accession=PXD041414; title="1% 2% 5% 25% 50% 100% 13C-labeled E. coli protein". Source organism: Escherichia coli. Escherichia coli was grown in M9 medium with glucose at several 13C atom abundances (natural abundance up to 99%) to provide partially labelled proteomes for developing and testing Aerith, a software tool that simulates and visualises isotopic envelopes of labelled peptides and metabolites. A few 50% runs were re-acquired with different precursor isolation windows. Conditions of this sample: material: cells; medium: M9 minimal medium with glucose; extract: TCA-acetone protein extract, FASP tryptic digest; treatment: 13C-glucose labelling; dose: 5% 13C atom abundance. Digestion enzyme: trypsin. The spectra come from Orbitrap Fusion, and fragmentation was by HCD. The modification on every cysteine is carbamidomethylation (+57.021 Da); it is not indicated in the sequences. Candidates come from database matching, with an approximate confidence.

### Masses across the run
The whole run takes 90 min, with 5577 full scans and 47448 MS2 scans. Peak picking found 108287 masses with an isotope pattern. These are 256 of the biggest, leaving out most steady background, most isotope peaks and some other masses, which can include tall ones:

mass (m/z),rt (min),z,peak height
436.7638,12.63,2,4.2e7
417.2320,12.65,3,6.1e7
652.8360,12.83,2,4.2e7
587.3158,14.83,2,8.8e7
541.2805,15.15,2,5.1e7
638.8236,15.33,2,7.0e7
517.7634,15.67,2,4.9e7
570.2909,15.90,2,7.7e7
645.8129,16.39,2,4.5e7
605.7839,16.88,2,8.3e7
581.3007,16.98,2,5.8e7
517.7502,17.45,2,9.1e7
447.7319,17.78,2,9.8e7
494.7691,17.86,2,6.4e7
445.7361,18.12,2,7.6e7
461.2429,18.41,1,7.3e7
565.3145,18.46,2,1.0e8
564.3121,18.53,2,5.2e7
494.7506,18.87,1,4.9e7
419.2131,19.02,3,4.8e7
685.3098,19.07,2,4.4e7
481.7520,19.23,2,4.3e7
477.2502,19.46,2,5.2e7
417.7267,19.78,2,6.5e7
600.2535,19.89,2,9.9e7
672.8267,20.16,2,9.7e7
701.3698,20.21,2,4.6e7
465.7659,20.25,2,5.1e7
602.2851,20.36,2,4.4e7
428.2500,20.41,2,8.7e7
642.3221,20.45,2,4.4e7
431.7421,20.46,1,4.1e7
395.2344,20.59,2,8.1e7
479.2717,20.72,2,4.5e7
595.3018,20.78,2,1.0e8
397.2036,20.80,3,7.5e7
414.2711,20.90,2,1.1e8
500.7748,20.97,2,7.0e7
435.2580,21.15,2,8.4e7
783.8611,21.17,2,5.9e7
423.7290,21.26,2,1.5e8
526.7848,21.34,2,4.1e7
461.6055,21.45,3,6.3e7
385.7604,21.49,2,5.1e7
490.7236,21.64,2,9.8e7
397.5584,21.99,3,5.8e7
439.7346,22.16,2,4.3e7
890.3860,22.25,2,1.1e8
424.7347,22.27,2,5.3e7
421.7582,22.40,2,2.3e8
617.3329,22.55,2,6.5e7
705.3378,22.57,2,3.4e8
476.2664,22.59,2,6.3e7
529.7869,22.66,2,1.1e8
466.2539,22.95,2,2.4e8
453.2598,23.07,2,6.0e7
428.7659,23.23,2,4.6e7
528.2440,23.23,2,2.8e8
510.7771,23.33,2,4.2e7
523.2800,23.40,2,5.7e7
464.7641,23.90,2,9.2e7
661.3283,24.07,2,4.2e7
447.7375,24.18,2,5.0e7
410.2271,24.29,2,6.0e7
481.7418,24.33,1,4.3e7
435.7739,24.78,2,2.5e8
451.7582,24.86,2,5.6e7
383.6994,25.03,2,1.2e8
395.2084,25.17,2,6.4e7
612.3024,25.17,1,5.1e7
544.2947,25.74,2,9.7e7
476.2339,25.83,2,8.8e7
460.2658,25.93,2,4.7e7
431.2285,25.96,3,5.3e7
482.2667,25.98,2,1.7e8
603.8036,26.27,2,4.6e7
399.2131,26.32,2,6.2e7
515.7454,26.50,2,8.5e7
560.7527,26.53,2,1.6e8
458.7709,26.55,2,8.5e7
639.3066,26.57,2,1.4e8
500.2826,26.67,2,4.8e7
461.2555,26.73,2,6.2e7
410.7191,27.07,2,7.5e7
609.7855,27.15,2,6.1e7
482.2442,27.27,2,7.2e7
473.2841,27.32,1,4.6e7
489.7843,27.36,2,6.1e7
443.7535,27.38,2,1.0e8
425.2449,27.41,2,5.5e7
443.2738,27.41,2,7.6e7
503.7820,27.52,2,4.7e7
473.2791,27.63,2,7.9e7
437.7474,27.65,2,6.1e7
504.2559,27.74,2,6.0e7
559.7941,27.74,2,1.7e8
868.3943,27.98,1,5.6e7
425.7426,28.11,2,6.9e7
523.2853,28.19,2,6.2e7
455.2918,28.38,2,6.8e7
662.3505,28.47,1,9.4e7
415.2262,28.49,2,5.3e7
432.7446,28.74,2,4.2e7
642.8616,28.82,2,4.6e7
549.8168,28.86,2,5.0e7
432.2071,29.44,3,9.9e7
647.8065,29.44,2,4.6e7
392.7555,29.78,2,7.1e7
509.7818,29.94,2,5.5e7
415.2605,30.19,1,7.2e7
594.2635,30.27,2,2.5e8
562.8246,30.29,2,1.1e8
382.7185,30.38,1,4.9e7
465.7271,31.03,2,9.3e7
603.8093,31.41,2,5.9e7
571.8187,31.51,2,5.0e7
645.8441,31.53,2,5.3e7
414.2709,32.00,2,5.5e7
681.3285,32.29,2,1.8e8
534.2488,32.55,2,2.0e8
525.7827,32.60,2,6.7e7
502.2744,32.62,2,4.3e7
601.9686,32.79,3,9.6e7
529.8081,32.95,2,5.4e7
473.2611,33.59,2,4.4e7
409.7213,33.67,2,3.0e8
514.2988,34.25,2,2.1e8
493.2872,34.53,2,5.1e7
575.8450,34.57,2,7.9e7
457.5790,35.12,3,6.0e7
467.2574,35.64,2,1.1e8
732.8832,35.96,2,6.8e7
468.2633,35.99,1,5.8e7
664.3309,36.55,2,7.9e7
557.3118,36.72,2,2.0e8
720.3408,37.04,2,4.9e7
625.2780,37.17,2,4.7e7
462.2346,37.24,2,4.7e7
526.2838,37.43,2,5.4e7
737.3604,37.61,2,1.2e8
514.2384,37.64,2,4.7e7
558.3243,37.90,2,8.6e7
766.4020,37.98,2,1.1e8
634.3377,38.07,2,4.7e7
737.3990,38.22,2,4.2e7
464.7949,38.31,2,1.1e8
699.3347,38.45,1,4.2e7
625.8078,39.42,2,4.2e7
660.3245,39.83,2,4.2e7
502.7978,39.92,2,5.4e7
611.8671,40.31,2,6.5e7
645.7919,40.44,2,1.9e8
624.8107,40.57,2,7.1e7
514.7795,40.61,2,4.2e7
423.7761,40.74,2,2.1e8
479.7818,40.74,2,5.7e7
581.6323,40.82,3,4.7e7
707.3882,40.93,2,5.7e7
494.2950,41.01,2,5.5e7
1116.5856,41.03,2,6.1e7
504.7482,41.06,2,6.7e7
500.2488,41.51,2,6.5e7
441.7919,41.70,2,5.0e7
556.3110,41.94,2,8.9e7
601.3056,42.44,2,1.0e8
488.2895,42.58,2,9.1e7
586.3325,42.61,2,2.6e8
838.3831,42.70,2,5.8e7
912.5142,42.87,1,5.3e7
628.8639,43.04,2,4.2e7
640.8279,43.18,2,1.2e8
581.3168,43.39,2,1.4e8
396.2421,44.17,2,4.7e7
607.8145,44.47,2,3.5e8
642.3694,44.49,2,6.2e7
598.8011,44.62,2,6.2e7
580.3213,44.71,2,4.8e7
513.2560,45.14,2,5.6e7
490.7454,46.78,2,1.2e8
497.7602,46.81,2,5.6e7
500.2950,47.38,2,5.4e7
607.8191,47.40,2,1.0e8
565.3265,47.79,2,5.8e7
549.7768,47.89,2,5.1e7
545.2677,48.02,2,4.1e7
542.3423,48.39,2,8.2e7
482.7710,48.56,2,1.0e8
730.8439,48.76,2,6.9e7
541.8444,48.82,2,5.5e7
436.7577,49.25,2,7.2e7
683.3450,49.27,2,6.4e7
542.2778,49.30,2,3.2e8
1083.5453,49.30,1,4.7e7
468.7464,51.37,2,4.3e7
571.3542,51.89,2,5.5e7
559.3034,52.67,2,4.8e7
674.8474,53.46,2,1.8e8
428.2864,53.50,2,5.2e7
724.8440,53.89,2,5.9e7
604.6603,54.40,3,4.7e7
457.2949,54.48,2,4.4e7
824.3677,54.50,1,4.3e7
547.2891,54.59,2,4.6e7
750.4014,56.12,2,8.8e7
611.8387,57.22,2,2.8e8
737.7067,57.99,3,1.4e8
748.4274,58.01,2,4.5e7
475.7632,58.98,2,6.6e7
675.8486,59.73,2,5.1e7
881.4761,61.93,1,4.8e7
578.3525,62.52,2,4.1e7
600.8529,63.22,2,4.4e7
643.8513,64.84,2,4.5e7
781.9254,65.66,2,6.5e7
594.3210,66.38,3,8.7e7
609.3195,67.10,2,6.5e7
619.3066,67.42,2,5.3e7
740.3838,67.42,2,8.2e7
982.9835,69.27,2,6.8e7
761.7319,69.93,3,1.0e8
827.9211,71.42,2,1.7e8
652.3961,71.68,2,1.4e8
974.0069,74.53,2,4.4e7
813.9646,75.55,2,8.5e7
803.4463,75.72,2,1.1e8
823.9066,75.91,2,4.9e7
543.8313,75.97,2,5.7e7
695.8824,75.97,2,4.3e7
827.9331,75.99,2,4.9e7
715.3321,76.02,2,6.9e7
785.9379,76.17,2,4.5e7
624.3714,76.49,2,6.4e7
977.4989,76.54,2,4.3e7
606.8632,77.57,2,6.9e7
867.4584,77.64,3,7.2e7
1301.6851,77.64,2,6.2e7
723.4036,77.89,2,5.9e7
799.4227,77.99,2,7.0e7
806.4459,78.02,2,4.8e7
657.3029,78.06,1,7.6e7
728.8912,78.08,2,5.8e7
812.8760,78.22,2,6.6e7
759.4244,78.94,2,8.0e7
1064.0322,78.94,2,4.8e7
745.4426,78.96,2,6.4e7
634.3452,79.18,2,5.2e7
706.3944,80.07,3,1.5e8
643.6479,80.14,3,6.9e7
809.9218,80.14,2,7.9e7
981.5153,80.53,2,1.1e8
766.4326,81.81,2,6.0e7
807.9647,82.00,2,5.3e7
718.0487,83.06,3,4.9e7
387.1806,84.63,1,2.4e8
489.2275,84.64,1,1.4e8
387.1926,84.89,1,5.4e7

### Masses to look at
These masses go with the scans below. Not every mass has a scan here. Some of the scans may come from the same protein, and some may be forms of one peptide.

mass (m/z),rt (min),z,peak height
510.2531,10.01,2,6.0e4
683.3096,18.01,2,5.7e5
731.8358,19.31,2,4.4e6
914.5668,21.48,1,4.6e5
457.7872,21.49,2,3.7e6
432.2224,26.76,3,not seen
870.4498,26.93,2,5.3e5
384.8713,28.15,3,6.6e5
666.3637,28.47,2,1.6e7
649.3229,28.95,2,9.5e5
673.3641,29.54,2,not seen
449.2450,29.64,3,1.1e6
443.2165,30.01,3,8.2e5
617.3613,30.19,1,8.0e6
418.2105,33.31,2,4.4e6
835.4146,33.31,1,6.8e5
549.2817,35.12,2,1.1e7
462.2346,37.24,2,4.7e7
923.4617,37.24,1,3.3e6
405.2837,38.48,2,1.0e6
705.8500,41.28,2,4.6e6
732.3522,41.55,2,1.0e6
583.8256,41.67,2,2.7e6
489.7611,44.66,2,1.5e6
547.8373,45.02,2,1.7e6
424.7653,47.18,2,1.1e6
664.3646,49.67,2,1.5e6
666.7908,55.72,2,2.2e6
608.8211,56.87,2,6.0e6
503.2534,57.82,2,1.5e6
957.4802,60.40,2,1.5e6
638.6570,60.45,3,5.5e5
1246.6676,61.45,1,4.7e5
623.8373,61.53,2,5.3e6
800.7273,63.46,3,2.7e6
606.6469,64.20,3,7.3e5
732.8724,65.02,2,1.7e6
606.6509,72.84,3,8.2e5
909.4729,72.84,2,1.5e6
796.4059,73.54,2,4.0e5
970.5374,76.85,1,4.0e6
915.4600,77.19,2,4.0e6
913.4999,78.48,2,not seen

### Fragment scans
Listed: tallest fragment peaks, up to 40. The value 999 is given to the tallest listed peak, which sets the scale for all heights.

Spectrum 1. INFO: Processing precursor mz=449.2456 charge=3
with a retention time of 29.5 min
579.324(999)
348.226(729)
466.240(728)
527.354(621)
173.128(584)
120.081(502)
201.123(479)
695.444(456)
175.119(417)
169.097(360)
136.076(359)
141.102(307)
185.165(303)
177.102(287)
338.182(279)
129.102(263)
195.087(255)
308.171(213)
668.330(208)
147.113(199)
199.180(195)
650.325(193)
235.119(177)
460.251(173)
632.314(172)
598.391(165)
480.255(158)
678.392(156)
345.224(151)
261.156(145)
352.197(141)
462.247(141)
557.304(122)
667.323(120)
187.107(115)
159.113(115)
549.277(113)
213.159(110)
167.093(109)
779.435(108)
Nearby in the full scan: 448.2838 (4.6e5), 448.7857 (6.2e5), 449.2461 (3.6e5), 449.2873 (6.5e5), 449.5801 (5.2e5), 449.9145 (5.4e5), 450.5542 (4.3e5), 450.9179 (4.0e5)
First choice: GHLTASTVIQYR
Match confidence: firm, 99%
Interpreted peaks:
136.076	imm Y
167.093	a2
173.128	int(TV-CO)
175.119	y1
185.165	int(VI-CO)
195.087	b2
201.123	int(TV)
213.159	int(VI)
308.171	b3
338.182	y2
352.197	int(HLT)
460.251	y8-H2O^2
462.247	b5-H2O
466.240	y3
480.255	b5
549.277	b6-H2O
579.324	y4
650.325	b7-H2O
668.330	b7
678.392	y5
779.435	y6

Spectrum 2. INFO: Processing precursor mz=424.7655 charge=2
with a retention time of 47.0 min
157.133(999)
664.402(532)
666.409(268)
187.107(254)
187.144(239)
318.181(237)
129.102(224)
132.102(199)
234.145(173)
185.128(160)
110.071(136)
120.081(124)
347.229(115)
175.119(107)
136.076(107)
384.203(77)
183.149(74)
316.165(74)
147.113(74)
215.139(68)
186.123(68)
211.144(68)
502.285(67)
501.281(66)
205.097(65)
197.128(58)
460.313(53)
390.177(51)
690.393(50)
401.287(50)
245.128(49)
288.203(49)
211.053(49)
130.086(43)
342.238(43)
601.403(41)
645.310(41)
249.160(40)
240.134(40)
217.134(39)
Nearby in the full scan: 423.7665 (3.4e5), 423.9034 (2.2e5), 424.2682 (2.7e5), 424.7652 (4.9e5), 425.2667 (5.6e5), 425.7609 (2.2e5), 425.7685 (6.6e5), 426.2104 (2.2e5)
First choice: AIGFLLSK
Match confidence: firm, 99%
Interpreted peaks:
120.081	imm F
129.102	y1-H2O
130.086	y1-NH3
147.113	y1
157.133	a2
185.128	b2
205.097	int(GF)
234.145	y2
318.181	int(IGF)
347.229	y3
460.313	y4
664.402	y6

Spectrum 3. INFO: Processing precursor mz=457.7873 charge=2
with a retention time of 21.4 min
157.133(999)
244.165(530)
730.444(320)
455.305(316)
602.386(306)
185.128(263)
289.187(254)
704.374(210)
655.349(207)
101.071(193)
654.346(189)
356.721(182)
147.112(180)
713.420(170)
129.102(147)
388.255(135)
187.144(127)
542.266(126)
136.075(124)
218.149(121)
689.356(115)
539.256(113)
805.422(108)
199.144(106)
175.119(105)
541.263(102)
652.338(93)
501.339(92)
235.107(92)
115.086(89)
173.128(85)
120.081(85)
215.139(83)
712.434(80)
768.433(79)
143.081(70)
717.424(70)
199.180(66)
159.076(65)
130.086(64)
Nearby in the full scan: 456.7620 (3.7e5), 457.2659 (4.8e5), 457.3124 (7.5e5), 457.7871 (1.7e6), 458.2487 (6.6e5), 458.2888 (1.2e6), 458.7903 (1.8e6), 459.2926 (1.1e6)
First choice: ALQTLVAAK
Match confidence: firm, 99%
Interpreted peaks:
101.071	imm Q
115.086	int(AA-CO)
129.102	y1-H2O
130.086	y1-NH3
143.081	int(AA)
147.112	y1
157.133	a2
185.128	b2
187.144	int(TL-CO)
215.139	int(TL)
218.149	y2
289.187	y3
356.721	y7-H2O^2
388.255	y4
501.339	y5
602.386	y6
712.434	y7-H2O
713.420	y7-NH3
730.444	y7

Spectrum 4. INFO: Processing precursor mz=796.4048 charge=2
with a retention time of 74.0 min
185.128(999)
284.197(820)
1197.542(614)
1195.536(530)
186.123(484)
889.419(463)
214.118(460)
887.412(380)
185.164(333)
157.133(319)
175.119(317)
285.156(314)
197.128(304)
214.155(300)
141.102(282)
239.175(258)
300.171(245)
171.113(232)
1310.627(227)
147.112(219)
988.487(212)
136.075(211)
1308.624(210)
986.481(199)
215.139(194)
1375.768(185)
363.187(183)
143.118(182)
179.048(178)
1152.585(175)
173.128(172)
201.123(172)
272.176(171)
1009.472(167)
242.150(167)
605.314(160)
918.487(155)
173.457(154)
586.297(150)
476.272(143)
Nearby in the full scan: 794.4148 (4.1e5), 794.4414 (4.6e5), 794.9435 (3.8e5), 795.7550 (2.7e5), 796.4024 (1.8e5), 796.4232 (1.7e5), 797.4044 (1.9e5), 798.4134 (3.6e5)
First choice: IAVIGECMIELSEK
Match confidence: firm, 99%
Interpreted peaks:
147.112	y1
157.133	a2
185.128	b2
284.197	b3
363.187	y3
476.272	y4
605.314	y5
1009.472	y8
1195.536	y10
1308.624	y11

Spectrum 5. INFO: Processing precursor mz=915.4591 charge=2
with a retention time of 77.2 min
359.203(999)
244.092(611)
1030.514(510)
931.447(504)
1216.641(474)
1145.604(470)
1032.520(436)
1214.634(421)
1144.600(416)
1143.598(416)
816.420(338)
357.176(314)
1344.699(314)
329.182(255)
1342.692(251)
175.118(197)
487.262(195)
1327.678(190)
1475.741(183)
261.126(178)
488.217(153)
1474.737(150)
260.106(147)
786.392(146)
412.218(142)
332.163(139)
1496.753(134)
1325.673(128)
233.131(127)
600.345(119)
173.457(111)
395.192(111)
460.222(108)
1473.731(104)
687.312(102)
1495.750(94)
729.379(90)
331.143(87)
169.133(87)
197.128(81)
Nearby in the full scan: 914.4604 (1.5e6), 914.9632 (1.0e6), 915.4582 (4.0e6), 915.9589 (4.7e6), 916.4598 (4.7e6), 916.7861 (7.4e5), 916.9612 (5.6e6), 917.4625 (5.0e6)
First choice: GADLMQALVDSELQPSR
Match confidence: firm, 99%
Interpreted peaks:
175.118	y1
244.092	b3
260.106	int(MQ)
329.182	a4
331.143	int(MQA)
357.176	b4
359.203	y3
460.222	a5
487.262	y4
488.217	b5
600.345	y5
687.312	b7
816.420	y7
931.447	y8
1030.514	y9
1143.598	y10
1144.600	y10 isotope
1145.604	y10 2nd isotope
1214.634	y11
1325.673	y12-NH3
1342.692	y12
1473.731	y13
1474.737	y13 isotope
1475.741	y13 2nd isotope

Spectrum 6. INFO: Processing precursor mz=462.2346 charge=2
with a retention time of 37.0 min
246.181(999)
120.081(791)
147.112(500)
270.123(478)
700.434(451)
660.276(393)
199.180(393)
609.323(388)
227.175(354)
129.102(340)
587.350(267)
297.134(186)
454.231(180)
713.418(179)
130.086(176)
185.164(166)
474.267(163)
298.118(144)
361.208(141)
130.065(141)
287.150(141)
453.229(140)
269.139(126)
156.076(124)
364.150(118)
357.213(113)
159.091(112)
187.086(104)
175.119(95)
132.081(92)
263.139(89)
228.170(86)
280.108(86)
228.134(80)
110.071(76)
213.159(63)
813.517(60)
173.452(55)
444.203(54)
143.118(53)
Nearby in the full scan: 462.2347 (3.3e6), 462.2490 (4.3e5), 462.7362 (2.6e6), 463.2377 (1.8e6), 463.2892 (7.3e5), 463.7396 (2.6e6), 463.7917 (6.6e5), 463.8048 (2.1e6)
First choice: QWFTDVK
Match confidence: firm, 99%
Interpreted peaks:
120.081	imm F
129.102	y1-H2O
130.086	y1-NH3
147.112	y1
159.091	imm W
228.170	y2-H2O
246.181	y2
287.150	a2
297.134	b2-H2O
298.118	b2-NH3
361.208	y3
364.150	int(FTD)
444.203	b3-H2O
453.229	prec-H2O^2
609.323	y5
660.276	b5-H2O

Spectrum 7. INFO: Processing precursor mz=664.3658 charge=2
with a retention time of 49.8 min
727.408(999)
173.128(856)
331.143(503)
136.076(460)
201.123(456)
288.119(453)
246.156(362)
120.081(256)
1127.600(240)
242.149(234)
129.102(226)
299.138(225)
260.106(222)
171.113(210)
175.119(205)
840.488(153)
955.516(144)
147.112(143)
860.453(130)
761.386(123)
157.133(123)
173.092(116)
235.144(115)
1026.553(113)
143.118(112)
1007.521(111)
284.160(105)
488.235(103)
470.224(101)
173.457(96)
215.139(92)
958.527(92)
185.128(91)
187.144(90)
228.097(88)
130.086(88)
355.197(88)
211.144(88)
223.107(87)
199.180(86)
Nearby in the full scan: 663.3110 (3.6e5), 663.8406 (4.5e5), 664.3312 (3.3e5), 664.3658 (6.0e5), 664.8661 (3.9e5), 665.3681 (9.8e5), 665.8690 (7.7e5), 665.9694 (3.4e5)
First choice: TVTADIPIVGDAR
Match confidence: firm, 99%
Interpreted peaks:
173.092	int(TA)
173.128	a2
175.119	y1
201.123	b2
211.144	int(IP)
246.156	y2
284.160	b3-H2O
288.119	int(TAD)
355.197	b4-H2O
470.224	b5-H2O
488.235	b5
727.408	y7
840.488	y8
955.516	y9
1026.553	y10
1127.600	y11

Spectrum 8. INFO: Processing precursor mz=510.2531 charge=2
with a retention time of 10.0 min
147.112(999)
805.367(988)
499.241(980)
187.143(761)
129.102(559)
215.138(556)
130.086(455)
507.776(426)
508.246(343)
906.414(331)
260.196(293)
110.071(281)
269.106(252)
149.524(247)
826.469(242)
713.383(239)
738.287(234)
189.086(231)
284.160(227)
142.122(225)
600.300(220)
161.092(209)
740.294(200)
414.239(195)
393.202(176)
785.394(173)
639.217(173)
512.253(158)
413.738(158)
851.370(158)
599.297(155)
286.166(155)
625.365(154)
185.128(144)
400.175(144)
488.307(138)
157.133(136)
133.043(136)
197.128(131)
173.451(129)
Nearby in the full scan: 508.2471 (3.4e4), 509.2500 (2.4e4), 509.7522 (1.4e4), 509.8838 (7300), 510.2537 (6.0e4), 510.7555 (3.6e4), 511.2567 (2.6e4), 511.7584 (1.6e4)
First choice: LTGGSAEDAAK
Match confidence: good, 90%
Interpreted peaks:
129.102	y1-H2O
130.086	y1-NH3
147.112	y1
187.143	a2
197.128	b2-H2O
215.138	b2
805.367	y9
906.414	y10

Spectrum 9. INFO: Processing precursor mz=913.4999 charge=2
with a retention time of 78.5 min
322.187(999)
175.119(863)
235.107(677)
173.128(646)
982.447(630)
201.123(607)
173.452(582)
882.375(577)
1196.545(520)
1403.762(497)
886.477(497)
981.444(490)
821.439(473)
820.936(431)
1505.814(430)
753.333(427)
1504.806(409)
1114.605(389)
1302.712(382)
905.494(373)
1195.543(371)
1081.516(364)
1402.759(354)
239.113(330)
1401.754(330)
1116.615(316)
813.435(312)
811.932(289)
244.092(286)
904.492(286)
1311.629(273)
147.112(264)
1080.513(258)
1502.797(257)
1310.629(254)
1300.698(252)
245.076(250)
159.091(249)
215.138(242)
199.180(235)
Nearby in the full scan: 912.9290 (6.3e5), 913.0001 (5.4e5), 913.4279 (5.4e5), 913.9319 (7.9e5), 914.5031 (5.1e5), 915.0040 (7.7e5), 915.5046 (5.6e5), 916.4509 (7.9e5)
First choice: LAHTTSVDEVLELLAGR via the M+2 peak
Match confidence: good, 90%
Interpreted peaks:
175.119	y1
322.187	b3
1114.605	y10
1300.698	y12
1401.754	y13
1402.759	y13 isotope
1403.762	y13 2nd isotope
1502.797	y14

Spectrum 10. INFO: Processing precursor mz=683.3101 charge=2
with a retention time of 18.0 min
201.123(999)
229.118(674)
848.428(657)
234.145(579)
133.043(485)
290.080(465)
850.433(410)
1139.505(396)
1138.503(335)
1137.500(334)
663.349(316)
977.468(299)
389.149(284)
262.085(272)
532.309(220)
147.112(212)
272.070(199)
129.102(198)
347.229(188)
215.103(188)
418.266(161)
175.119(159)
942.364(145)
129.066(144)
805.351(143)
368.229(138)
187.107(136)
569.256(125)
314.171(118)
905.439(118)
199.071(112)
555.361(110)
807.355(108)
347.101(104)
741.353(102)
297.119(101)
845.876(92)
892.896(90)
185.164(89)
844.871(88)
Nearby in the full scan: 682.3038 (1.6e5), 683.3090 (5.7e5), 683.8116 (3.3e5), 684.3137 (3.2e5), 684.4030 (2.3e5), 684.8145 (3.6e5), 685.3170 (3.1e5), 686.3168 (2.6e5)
First choice: VECEGQMNALSK
Match confidence: firm, 99%
Interpreted peaks:
129.102	y1-H2O
133.043	imm C(cam)
147.112	y1
201.123	a2
229.118	b2
234.145	y2
262.085	int(EC-CO)
272.070	int(EC-H2O)
290.080	int(EC)
347.101	int(CEG)
347.229	y3
389.149	b3
418.266	y4
532.309	y5
569.256	y10^2
663.349	y6
848.428	y8
977.468	y9
1137.500	y10
1138.503	y10 isotope
1139.505	y10 2nd isotope

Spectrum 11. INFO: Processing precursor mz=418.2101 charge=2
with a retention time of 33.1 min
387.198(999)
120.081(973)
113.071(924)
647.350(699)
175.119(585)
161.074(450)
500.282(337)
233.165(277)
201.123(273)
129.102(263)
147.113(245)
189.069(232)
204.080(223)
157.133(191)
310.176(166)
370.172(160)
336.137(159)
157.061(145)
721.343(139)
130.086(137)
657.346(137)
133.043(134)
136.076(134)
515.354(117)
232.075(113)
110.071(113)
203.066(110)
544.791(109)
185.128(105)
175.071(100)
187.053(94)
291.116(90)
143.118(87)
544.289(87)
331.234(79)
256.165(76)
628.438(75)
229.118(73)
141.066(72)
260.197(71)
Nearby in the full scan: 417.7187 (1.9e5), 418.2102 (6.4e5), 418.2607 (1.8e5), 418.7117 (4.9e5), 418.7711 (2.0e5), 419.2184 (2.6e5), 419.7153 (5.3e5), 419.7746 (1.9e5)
First choice: GMFLPDR
Match confidence: good, 95%
Interpreted peaks:
120.081	imm F
161.074	a2
175.119	y1
189.069	b2
336.137	b3
370.172	y3-NH3
387.198	y3
500.282	y4
647.350	y5

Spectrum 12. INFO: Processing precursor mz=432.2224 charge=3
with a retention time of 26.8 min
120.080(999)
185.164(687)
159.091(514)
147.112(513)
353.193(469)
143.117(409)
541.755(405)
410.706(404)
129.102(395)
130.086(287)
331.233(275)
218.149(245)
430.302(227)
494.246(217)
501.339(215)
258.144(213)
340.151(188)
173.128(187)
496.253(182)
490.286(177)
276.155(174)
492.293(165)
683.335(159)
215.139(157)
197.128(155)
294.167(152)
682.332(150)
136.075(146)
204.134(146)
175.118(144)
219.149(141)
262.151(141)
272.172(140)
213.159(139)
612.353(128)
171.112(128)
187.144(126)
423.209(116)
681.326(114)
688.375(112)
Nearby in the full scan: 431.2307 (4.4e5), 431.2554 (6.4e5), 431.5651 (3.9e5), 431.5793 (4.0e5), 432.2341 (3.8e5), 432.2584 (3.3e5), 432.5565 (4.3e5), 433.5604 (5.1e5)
First choice: VIFDN(+0.98)NYRPR
Match confidence: good, 95%
Interpreted peaks:
120.080	imm F
136.075	imm Y
175.118	y1
185.164	a2
213.159	b2
272.172	y2
353.193	y5^2
410.706	y6^2
541.755	y8^2

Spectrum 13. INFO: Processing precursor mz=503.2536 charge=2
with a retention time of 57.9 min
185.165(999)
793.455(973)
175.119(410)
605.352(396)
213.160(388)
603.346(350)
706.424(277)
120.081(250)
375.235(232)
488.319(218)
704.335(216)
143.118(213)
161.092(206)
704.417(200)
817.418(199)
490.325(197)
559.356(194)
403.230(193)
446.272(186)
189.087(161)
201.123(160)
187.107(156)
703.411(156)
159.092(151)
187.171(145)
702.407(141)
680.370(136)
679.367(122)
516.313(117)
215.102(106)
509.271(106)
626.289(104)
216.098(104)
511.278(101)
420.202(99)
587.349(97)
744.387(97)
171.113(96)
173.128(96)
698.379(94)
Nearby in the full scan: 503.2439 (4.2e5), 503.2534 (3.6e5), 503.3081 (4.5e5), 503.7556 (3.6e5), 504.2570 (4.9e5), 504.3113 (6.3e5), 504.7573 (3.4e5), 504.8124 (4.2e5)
First choice: TSLDDWLR
Match confidence: good, 90%
Interpreted peaks:
159.092	imm W
161.092	a2
175.119	y1
189.087	b2
704.335	y5
817.418	y6
Probably mixed in: LVSFITGLR [z=2] - b2 213.160, y4 446.272, y5 559.356, y6 706.424, y7 793.455

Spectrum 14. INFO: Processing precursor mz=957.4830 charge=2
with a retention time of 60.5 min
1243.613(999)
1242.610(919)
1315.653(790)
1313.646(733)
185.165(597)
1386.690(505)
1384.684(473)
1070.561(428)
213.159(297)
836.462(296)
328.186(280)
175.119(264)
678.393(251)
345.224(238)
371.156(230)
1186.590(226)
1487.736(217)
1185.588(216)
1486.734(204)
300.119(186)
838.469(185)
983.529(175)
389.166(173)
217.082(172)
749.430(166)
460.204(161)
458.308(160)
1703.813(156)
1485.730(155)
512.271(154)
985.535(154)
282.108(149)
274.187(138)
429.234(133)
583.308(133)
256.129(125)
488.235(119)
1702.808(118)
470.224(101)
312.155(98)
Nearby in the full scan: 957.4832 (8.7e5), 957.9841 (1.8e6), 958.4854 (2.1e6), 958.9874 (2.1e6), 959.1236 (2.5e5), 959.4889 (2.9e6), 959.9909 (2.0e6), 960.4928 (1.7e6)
First choice: VIDTTAAGDSFSAGYLAVR
Match confidence: firm, 99%
Interpreted peaks:
175.119	y1
185.165	a2
213.159	b2
217.082	int(DT)
274.187	y2
328.186	b3
345.224	y3
389.166	int(DTTA)
429.234	b4
458.308	y4
512.271	b5-H2O
583.308	b6-H2O
678.393	y6
749.430	y7
836.462	y8
983.529	y9
1070.561	y10
1185.588	y11
1186.590	y11 isotope
1242.610	y12
1243.613	y12 isotope
1313.646	y13
1384.684	y14
1485.730	y15
1486.734	y15 isotope
1487.736	y15 2nd isotope

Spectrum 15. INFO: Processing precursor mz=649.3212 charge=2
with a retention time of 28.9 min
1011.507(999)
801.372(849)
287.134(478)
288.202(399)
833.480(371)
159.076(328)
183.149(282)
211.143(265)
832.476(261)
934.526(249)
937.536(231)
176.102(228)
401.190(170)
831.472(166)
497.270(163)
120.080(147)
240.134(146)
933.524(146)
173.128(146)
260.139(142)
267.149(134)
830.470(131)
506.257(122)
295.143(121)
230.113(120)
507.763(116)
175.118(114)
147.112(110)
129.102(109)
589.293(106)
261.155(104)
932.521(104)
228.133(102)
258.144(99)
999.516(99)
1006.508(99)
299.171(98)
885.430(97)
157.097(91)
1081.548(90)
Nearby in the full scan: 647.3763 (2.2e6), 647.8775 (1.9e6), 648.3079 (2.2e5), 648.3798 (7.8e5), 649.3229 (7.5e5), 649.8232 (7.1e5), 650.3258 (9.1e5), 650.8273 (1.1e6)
First choice: TGQPLPDDADLR
Match confidence: firm, 99%
Interpreted peaks:
159.076	b2
175.118	y1
183.149	int(PL-CO)
211.143	int(PL)
287.134	b3
288.202	y2
401.190	y7^2
497.270	b5
506.257	y9^2
589.293	y5
801.372	y7
1011.507	y9

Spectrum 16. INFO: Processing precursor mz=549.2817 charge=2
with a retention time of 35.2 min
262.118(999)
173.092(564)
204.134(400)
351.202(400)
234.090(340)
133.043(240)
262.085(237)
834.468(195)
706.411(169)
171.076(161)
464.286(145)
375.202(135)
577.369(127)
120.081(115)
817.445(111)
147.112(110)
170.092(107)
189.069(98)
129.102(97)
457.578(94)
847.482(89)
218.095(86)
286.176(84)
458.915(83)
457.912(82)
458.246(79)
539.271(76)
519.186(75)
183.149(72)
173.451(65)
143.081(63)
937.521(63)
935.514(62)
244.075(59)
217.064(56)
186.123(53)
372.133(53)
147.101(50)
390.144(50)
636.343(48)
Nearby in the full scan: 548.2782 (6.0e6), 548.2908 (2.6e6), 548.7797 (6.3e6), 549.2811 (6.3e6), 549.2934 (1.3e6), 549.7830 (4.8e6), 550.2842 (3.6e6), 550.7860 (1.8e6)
First choice: no reliable match
A peptide near this m/z would explain some peaks: CTQELLFGK [z=2] - y1 147.112, y2 204.134, b2 262.085, y3 351.202, b3 390.144, y4 464.286, b4 519.186, y5 577.369, y6 706.411, y7 834.468, y8 935.514

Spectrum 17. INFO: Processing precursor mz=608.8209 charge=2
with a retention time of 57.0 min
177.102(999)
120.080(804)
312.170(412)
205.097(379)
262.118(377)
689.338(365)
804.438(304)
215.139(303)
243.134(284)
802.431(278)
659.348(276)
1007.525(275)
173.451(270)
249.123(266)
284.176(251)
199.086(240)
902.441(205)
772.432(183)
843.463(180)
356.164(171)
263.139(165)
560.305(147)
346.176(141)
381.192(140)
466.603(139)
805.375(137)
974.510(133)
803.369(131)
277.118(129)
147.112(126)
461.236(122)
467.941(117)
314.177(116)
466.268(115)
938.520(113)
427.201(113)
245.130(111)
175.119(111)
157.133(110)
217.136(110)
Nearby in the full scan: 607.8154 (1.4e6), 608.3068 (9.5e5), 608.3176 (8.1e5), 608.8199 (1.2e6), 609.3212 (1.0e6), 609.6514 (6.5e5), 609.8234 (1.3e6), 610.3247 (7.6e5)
First choice: EIMALADLANR
Match confidence: firm, 99%
Interpreted peaks:
175.119	y1
215.139	a2
243.134	b2
346.176	a3
356.164	b3-H2O
427.201	b4-H2O
659.348	y6
772.432	y7
843.463	y8
974.510	y9

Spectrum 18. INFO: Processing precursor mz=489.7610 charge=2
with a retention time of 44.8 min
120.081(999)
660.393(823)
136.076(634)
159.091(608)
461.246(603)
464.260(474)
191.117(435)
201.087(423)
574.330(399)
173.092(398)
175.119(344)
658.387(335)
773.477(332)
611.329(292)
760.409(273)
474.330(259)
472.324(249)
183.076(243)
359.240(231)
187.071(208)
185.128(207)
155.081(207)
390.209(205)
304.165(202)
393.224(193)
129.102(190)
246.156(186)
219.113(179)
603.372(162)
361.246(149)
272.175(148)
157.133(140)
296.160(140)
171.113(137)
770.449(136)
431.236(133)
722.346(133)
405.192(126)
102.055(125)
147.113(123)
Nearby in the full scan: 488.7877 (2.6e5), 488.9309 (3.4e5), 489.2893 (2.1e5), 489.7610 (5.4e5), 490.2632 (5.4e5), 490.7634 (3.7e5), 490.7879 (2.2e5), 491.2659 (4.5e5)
First choice: AFWLAASGR
Match confidence: firm, 99%
Interpreted peaks:
120.081	imm F
159.091	imm W
175.119	y1
191.117	a2
219.113	b2
390.209	y4
405.192	b3
461.246	y5
574.330	y6
760.409	y7

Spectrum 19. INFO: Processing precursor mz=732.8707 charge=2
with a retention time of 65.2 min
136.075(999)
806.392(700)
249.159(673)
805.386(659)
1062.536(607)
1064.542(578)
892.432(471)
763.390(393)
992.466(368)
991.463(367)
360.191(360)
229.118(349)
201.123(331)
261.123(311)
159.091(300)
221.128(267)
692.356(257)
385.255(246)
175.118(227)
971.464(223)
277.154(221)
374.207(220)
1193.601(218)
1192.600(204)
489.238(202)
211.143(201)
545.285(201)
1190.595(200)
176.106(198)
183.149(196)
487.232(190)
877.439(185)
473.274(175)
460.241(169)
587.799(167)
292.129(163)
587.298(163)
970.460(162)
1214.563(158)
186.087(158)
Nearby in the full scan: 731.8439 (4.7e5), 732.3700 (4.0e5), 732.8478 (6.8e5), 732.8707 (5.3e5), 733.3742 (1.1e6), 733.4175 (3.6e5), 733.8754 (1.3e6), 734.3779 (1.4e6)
First choice: LPYVWPESVSMR via the M+1 peak
Match confidence: fair, 75%
Not ruled out: something else - speculative, 25%
Interpreted peaks:
136.075	imm Y
159.091	imm W
175.118	y1
183.149	a2
211.143	b2
360.191	int(PYV)
374.207	b3
473.274	b4
487.232	y8-H2O^2
805.386	y7
806.392	y7 isotope
991.463	y8
992.466	y8 isotope

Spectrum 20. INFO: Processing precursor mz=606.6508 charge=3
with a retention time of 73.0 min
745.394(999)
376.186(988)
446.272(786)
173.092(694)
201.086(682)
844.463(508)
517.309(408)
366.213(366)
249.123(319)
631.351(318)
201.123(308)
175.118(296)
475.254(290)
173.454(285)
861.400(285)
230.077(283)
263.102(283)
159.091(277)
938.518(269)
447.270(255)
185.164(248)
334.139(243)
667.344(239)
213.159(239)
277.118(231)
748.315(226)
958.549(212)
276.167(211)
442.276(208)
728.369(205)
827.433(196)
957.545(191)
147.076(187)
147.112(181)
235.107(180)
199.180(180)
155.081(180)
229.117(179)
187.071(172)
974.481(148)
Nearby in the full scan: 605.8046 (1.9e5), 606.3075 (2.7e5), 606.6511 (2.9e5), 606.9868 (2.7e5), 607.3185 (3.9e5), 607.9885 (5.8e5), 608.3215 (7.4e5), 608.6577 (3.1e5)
First choice: AEFGEVDILVNNAGITR
Match confidence: firm, 99%
Interpreted peaks:
173.092	a2
175.118	y1
185.164	int(LV-CO)
187.071	int(GE)
201.086	b2
201.123	int(EV-CO)
213.159	int(LV)
229.117	int(EV)
249.123	int(EF-CO)
276.167	y2
277.118	int(EF)
334.139	int(EFG)
446.272	y4
517.309	y5
631.351	y6
728.369	y7-NH3
745.394	y7
748.315	b7
827.433	y8-NH3
844.463	y8
861.400	b8
957.545	y9
958.549	y9 isotope
974.481	b9

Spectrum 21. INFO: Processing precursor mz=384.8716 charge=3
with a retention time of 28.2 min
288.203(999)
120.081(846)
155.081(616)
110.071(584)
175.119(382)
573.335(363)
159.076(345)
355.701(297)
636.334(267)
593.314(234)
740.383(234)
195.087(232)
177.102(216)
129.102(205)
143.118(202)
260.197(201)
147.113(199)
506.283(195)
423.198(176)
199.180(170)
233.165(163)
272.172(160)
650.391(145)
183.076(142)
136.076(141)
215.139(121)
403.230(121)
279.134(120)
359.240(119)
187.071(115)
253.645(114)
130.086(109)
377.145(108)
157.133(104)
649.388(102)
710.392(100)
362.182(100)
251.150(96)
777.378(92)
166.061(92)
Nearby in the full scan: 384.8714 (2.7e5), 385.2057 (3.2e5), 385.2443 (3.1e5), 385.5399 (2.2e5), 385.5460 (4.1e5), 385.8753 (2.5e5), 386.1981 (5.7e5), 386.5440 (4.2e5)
First choice: EAEIHGIDLR
Match confidence: firm, 99%
Interpreted peaks:
110.071	imm H
175.119	y1
183.076	b2-H2O
288.203	y2
355.701	y6^2
403.230	y3
423.198	int(HGID)
573.335	y5
710.392	y6

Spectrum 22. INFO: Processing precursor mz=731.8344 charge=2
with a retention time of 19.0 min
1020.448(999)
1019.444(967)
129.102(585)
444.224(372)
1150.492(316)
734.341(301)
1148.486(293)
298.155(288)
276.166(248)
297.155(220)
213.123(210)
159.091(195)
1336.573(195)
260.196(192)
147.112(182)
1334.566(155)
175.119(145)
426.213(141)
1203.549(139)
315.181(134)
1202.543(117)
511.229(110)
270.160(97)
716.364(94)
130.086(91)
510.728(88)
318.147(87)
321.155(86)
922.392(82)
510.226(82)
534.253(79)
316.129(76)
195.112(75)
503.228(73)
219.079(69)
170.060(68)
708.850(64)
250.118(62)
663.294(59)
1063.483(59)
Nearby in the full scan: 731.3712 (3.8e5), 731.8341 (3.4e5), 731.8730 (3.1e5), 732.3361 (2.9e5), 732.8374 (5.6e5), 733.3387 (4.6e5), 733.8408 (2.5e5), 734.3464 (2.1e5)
First choice: KWEPGMAEEETR
Match confidence: firm, 99%
Interpreted peaks:
159.091	imm W
175.119	y1
276.166	y2
298.155	b2-NH3
315.181	b2
316.129	int(WE)
426.213	b3-H2O
444.224	b3
510.226	y9^2
510.728	y9^2 isotope
511.229	y9^2 2nd isotope
534.253	y4
663.294	y5
922.392	y8
1019.444	y9
1020.448	y9 isotope
1148.486	y10
1334.566	y11

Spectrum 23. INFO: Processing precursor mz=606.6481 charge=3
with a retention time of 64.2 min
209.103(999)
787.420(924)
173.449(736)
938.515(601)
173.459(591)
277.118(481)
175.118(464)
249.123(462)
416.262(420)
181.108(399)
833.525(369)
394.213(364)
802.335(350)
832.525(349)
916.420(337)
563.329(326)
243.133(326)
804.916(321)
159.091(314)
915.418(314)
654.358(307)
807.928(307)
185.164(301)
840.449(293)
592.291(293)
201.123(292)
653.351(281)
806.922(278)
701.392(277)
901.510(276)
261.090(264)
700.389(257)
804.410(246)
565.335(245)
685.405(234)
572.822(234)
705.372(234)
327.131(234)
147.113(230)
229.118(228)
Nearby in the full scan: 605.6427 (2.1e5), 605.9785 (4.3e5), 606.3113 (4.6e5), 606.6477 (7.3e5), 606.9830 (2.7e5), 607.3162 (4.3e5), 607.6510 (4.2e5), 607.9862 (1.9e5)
First choice: unknown

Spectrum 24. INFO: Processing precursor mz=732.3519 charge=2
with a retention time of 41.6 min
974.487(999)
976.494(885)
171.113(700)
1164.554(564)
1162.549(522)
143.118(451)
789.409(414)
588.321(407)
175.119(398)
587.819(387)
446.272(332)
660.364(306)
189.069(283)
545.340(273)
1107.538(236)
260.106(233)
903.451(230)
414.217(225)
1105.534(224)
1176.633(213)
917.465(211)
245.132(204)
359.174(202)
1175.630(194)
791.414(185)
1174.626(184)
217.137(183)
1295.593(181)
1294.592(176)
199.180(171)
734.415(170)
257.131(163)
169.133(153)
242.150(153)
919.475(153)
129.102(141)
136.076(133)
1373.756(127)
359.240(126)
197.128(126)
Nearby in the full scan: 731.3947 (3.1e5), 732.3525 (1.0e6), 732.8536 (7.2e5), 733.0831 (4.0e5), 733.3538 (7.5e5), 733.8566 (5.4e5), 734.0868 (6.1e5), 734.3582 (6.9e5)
First choice: VAMGMGQEDVSALR
Match confidence: firm, 99%
Interpreted peaks:
143.118	a2
171.113	b2
175.119	y1
189.069	int(MG)
260.106	int(AMG)
359.174	b4
359.240	y3
446.272	y4
545.340	y5
660.364	y6
789.409	y7
917.465	y8
974.487	y9
1105.534	y10
1162.549	y11

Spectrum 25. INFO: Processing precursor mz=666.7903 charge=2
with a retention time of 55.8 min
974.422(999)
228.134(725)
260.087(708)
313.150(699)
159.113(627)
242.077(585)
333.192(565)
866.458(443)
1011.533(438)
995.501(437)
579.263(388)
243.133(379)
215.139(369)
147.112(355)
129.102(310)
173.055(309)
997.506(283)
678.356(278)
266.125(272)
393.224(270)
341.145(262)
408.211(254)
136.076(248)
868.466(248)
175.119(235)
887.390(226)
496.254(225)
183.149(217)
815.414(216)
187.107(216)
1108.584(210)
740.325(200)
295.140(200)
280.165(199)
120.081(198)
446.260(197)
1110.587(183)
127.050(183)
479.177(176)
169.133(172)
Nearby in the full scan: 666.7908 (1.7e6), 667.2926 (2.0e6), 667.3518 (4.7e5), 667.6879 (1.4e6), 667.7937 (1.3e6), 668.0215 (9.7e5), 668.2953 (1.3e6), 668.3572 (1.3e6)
First choice: GDSVSFDEYWK
Match confidence: firm, 99%
Interpreted peaks:
120.081	imm F
129.102	y1-H2O
136.076	imm Y
147.112	y1
173.055	b2
242.077	b3-H2O
260.087	b3
333.192	y2
341.145	b4-H2O
479.177	int(SFDE)
496.254	y3
740.325	y5
887.390	y6
974.422	y7

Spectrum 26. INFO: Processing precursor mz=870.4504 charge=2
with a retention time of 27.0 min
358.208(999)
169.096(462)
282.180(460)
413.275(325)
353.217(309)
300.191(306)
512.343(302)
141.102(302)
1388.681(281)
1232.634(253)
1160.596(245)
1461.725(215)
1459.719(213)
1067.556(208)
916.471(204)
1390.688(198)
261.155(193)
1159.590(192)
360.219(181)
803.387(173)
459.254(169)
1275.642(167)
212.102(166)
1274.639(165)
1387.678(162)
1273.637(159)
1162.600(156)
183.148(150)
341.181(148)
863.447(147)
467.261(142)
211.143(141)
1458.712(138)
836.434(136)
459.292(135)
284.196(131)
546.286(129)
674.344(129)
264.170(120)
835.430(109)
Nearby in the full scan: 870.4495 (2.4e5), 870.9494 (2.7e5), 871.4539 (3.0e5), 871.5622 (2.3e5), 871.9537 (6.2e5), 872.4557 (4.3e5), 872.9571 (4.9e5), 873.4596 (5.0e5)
First choice: APLANNGSVLEQSTPNK
Match confidence: firm, 99%
Interpreted peaks:
141.102	a2
169.096	b2
183.148	int(PL-CO)
211.143	int(PL)
212.102	int(PN)
261.155	y2
264.170	b3-H2O
282.180	b3
300.191	int(SVL)
341.181	y3-NH3
353.217	b4
358.208	y3
459.254	y4
467.261	b5
546.286	y5
674.344	y6
803.387	y7
916.471	y8
1159.590	y11
1160.596	y11 isotope
1273.637	y12
1274.639	y12 isotope
1275.642	y12 2nd isotope
1387.678	y13
1458.712	y14
1459.719	y14 isotope
1461.725	b15-H2O

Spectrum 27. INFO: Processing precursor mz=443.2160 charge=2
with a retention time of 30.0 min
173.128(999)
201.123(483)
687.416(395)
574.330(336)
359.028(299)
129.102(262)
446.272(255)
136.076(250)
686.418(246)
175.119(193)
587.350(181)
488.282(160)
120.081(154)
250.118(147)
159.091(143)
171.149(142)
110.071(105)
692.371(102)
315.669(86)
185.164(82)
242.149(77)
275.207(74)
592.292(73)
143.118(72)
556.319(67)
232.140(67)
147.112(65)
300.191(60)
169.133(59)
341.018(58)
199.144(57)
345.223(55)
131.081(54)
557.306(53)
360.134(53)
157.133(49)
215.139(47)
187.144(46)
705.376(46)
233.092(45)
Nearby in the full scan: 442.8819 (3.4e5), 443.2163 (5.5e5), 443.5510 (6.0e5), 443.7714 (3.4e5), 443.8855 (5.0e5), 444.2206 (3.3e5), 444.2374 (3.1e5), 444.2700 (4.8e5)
First choice: unassigned

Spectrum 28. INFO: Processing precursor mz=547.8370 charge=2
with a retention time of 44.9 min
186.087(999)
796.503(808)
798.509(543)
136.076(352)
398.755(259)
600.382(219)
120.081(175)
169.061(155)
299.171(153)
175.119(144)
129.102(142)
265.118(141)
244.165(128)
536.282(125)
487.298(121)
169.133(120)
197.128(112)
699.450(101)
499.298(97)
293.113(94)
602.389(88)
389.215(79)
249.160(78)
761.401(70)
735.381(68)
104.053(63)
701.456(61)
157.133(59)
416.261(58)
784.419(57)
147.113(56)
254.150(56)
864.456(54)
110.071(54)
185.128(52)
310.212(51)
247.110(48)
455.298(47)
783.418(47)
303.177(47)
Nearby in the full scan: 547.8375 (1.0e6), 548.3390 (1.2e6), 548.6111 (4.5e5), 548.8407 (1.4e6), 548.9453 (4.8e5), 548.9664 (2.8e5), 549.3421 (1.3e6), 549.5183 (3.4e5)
First choice: ANLPVLAIQR
Match confidence: firm, 99%
Interpreted peaks:
157.133	int(LA-CO)
169.061	b2-NH3
169.133	int(PV-CO)
175.119	y1
185.128	int(LA)
186.087	b2
197.128	int(PV)
299.171	b3
303.177	y2
310.212	int(LPV)
398.755	y7^2
416.261	y3
455.298	y8^2
487.298	y4
600.382	y5
699.450	y6
796.503	y7

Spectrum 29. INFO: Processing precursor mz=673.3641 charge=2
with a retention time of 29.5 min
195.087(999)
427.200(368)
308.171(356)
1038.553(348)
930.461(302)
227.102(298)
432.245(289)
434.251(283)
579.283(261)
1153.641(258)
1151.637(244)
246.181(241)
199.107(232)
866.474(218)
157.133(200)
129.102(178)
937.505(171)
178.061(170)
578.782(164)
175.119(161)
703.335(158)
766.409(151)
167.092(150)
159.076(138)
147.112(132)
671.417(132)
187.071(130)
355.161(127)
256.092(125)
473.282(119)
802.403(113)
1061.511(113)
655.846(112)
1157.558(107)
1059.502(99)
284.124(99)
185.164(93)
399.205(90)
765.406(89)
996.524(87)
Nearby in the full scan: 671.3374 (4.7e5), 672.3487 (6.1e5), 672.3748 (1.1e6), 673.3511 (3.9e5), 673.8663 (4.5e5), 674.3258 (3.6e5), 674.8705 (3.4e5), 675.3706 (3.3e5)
Same neutral mass as scan 1, in a different charge state and at about the same time. The peaks in common include that scan's b2, b3 and y1.
First choice: GHLTASTVIQYR
Match confidence: good, 90%
Interpreted peaks:
167.092	a2
175.119	y1
195.087	b2
308.171	b3
866.474	y7
937.505	y8
1038.553	y9
1151.637	y10

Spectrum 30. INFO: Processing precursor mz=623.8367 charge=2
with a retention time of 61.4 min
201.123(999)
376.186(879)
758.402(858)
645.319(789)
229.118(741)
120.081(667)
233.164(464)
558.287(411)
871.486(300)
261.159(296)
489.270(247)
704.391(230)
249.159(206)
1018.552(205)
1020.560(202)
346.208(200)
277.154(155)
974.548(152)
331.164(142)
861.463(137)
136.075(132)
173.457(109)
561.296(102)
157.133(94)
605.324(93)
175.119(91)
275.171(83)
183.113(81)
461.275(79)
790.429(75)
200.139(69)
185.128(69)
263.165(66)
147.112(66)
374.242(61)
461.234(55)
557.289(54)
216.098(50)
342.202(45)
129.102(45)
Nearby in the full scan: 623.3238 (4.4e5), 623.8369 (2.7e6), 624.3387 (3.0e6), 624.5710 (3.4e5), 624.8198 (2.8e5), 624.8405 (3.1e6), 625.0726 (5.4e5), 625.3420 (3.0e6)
First choice: DIFLLSPDAGAK
Match confidence: firm, 99%
Interpreted peaks:
120.081	imm F
129.102	y1-H2O
147.112	y1
200.139	y2-H2O
201.123	a2
229.118	b2
233.164	int(IF-CO)
261.159	int(IF)
275.171	y3
346.208	y4
374.242	int(IFL)
376.186	b3
461.234	y5
461.275	a4
489.270	b4
558.287	y6
645.319	y7
758.402	y8
871.486	y9
1018.552	y10

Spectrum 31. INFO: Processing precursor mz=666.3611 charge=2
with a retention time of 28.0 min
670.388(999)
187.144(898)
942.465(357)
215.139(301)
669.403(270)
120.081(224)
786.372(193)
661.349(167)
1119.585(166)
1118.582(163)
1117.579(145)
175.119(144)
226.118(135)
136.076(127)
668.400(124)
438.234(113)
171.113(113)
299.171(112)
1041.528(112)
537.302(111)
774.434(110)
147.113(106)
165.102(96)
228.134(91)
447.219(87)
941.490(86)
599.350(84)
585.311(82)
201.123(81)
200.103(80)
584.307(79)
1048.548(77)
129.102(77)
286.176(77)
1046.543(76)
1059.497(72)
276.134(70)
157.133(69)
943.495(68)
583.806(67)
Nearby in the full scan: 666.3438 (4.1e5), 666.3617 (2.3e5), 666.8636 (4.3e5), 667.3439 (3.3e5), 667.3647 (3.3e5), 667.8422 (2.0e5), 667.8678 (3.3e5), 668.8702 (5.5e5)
First choice: TIASNAITINGEK
Match confidence: firm, 99%
Interpreted peaks:
129.102	y1-H2O
147.113	y1
187.144	a2
215.139	b2
286.176	b3
299.171	int(NAI)
447.219	y4
661.349	y6
774.434	y7
1046.543	y10
1117.579	y11
1118.582	y11 isotope
1119.585	y11 2nd isotope

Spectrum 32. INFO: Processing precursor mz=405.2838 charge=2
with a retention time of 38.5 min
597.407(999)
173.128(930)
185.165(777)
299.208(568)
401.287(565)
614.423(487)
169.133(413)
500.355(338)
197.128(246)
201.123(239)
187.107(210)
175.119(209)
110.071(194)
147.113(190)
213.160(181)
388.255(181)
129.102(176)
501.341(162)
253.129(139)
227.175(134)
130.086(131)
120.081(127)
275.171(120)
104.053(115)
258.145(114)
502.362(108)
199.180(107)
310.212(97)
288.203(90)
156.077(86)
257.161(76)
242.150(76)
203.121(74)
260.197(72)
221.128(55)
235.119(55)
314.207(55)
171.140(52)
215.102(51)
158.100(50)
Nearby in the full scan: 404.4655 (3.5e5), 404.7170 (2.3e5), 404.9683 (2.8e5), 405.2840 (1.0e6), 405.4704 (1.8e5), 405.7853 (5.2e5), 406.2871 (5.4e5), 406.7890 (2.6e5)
First choice: VLPVIIR
Match confidence: firm, 99%
Interpreted peaks:
169.133	int(PV-CO)
175.119	y1
185.165	a2
197.128	int(PV)
199.180	int(II-CO)
213.160	b2
227.175	int(II)
288.203	y2
299.208	y5^2
310.212	b3
401.287	y3
500.355	y4
597.407	y5

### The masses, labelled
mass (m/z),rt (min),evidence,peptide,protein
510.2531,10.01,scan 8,LTGGSAEDAAK,kdgK
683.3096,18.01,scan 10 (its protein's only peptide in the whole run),VECEGQMNALSK,dnaC (rests on one peptide)
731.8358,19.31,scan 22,KWEPGMAEEETR,cysH
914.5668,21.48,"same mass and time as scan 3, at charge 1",ALQTLVAAK,ilvI
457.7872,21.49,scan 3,ALQTLVAAK,ilvI
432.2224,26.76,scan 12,VIFDN(+0.98)NYRPR,kdgK
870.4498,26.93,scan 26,APLANNGSVLEQSTPNK,agp
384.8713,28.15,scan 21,EAEIHGIDLR,ptsP
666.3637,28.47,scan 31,TIASNAITINGEK,tyrS
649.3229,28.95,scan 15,TGQPLPDDADLR,metJ
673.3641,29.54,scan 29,GHLTASTVIQYR,kdgK
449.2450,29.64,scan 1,GHLTASTVIQYR,kdgK
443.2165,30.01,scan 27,not assigned,-
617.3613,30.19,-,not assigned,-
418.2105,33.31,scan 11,GMFLPDR,metG
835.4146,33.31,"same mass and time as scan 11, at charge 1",GMFLPDR,metG
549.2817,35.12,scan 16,not assigned,-
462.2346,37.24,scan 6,QWFTDVK,rplU
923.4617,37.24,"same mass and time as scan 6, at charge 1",QWFTDVK,rplU
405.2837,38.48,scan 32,VLPVIIR,nupC
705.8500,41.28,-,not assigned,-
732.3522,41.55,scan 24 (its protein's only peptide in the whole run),VAMGMGQEDVSALR,ubiD (rests on one peptide)
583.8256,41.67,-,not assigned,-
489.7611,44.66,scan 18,AFWLAASGR,ilvI
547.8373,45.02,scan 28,ANLPVLAIQR,cysH
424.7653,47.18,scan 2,AIGFLLSK,nupC
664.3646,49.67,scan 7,TVTADIPIVGDAR,ilvI
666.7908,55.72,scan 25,GDSVSFDEYWK,metG
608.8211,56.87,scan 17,EIMALADLANR,metG
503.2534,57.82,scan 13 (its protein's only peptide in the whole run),TSLDDWLR,pncA (rests on one peptide)
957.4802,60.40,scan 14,VIDTTAAGDSFSAGYLAVR,kdgK
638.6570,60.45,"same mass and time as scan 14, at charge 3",VIDTTAAGDSFSAGYLAVR,kdgK
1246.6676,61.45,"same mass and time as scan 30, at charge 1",DIFLLSPDAGAK,metG
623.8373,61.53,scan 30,DIFLLSPDAGAK,metG
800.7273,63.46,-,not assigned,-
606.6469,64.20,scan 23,not assigned,-
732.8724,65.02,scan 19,LPYVWPESVSMR via the M+1 peak (uncertain),"ilvI, if the peptide is right"
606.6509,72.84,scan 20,AEFGEVDILVNNAGITR,fabG
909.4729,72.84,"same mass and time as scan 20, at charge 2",AEFGEVDILVNNAGITR,fabG
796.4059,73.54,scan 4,IAVIGECMIELSEK,kdgK
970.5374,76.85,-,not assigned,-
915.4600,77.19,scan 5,GADLMQALVDSELQPSR,tyrS
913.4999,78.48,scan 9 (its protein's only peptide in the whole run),LAHTTSVDEVLELLAGR via the M+2 peak,mtlA (rests on one peptide)

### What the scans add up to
- Scans 1, 4, 8, 12, 14 and 29: 5 peptides of 2-dehydro-3-deoxygluconokinase (kdgK, P37647). These scans cover residues 5-18, 163-172, 256-285 and 287-298 of its 309 residues.
- Scans 2 and 32: 2 peptides of Nucleoside permease NupC (nupC, P0AFF2). These scans cover residues 113-127 of its 400 residues.
- Scans 3, 7 and 18: 3 peptides of Acetolactate synthase isozyme 3 large subunit (ilvI, P00893). These scans cover residues 145-153, 199-207 and 313-325 of its 574 residues. Scan 19 may belong here too.
- Scans 5 and 31: 2 peptides of Tyrosine--tRNA ligase (tyrS, P0AGK0). These scans cover residues 356-372 and 378-390 of its 424 residues.
- Scans 11, 17, 25 and 30: 4 peptides of Methionine--tRNA ligase (metG, P00959). These scans cover residues 134-140, 273-283, 444-454 and 660-671 of its 677 residues.
- Scans 22 and 28: 2 peptides of Phosphoadenosine 5'-phosphosulfate reductase (cysH, P17854). These scans cover residues 165-174 and 220-231 of its 244 residues.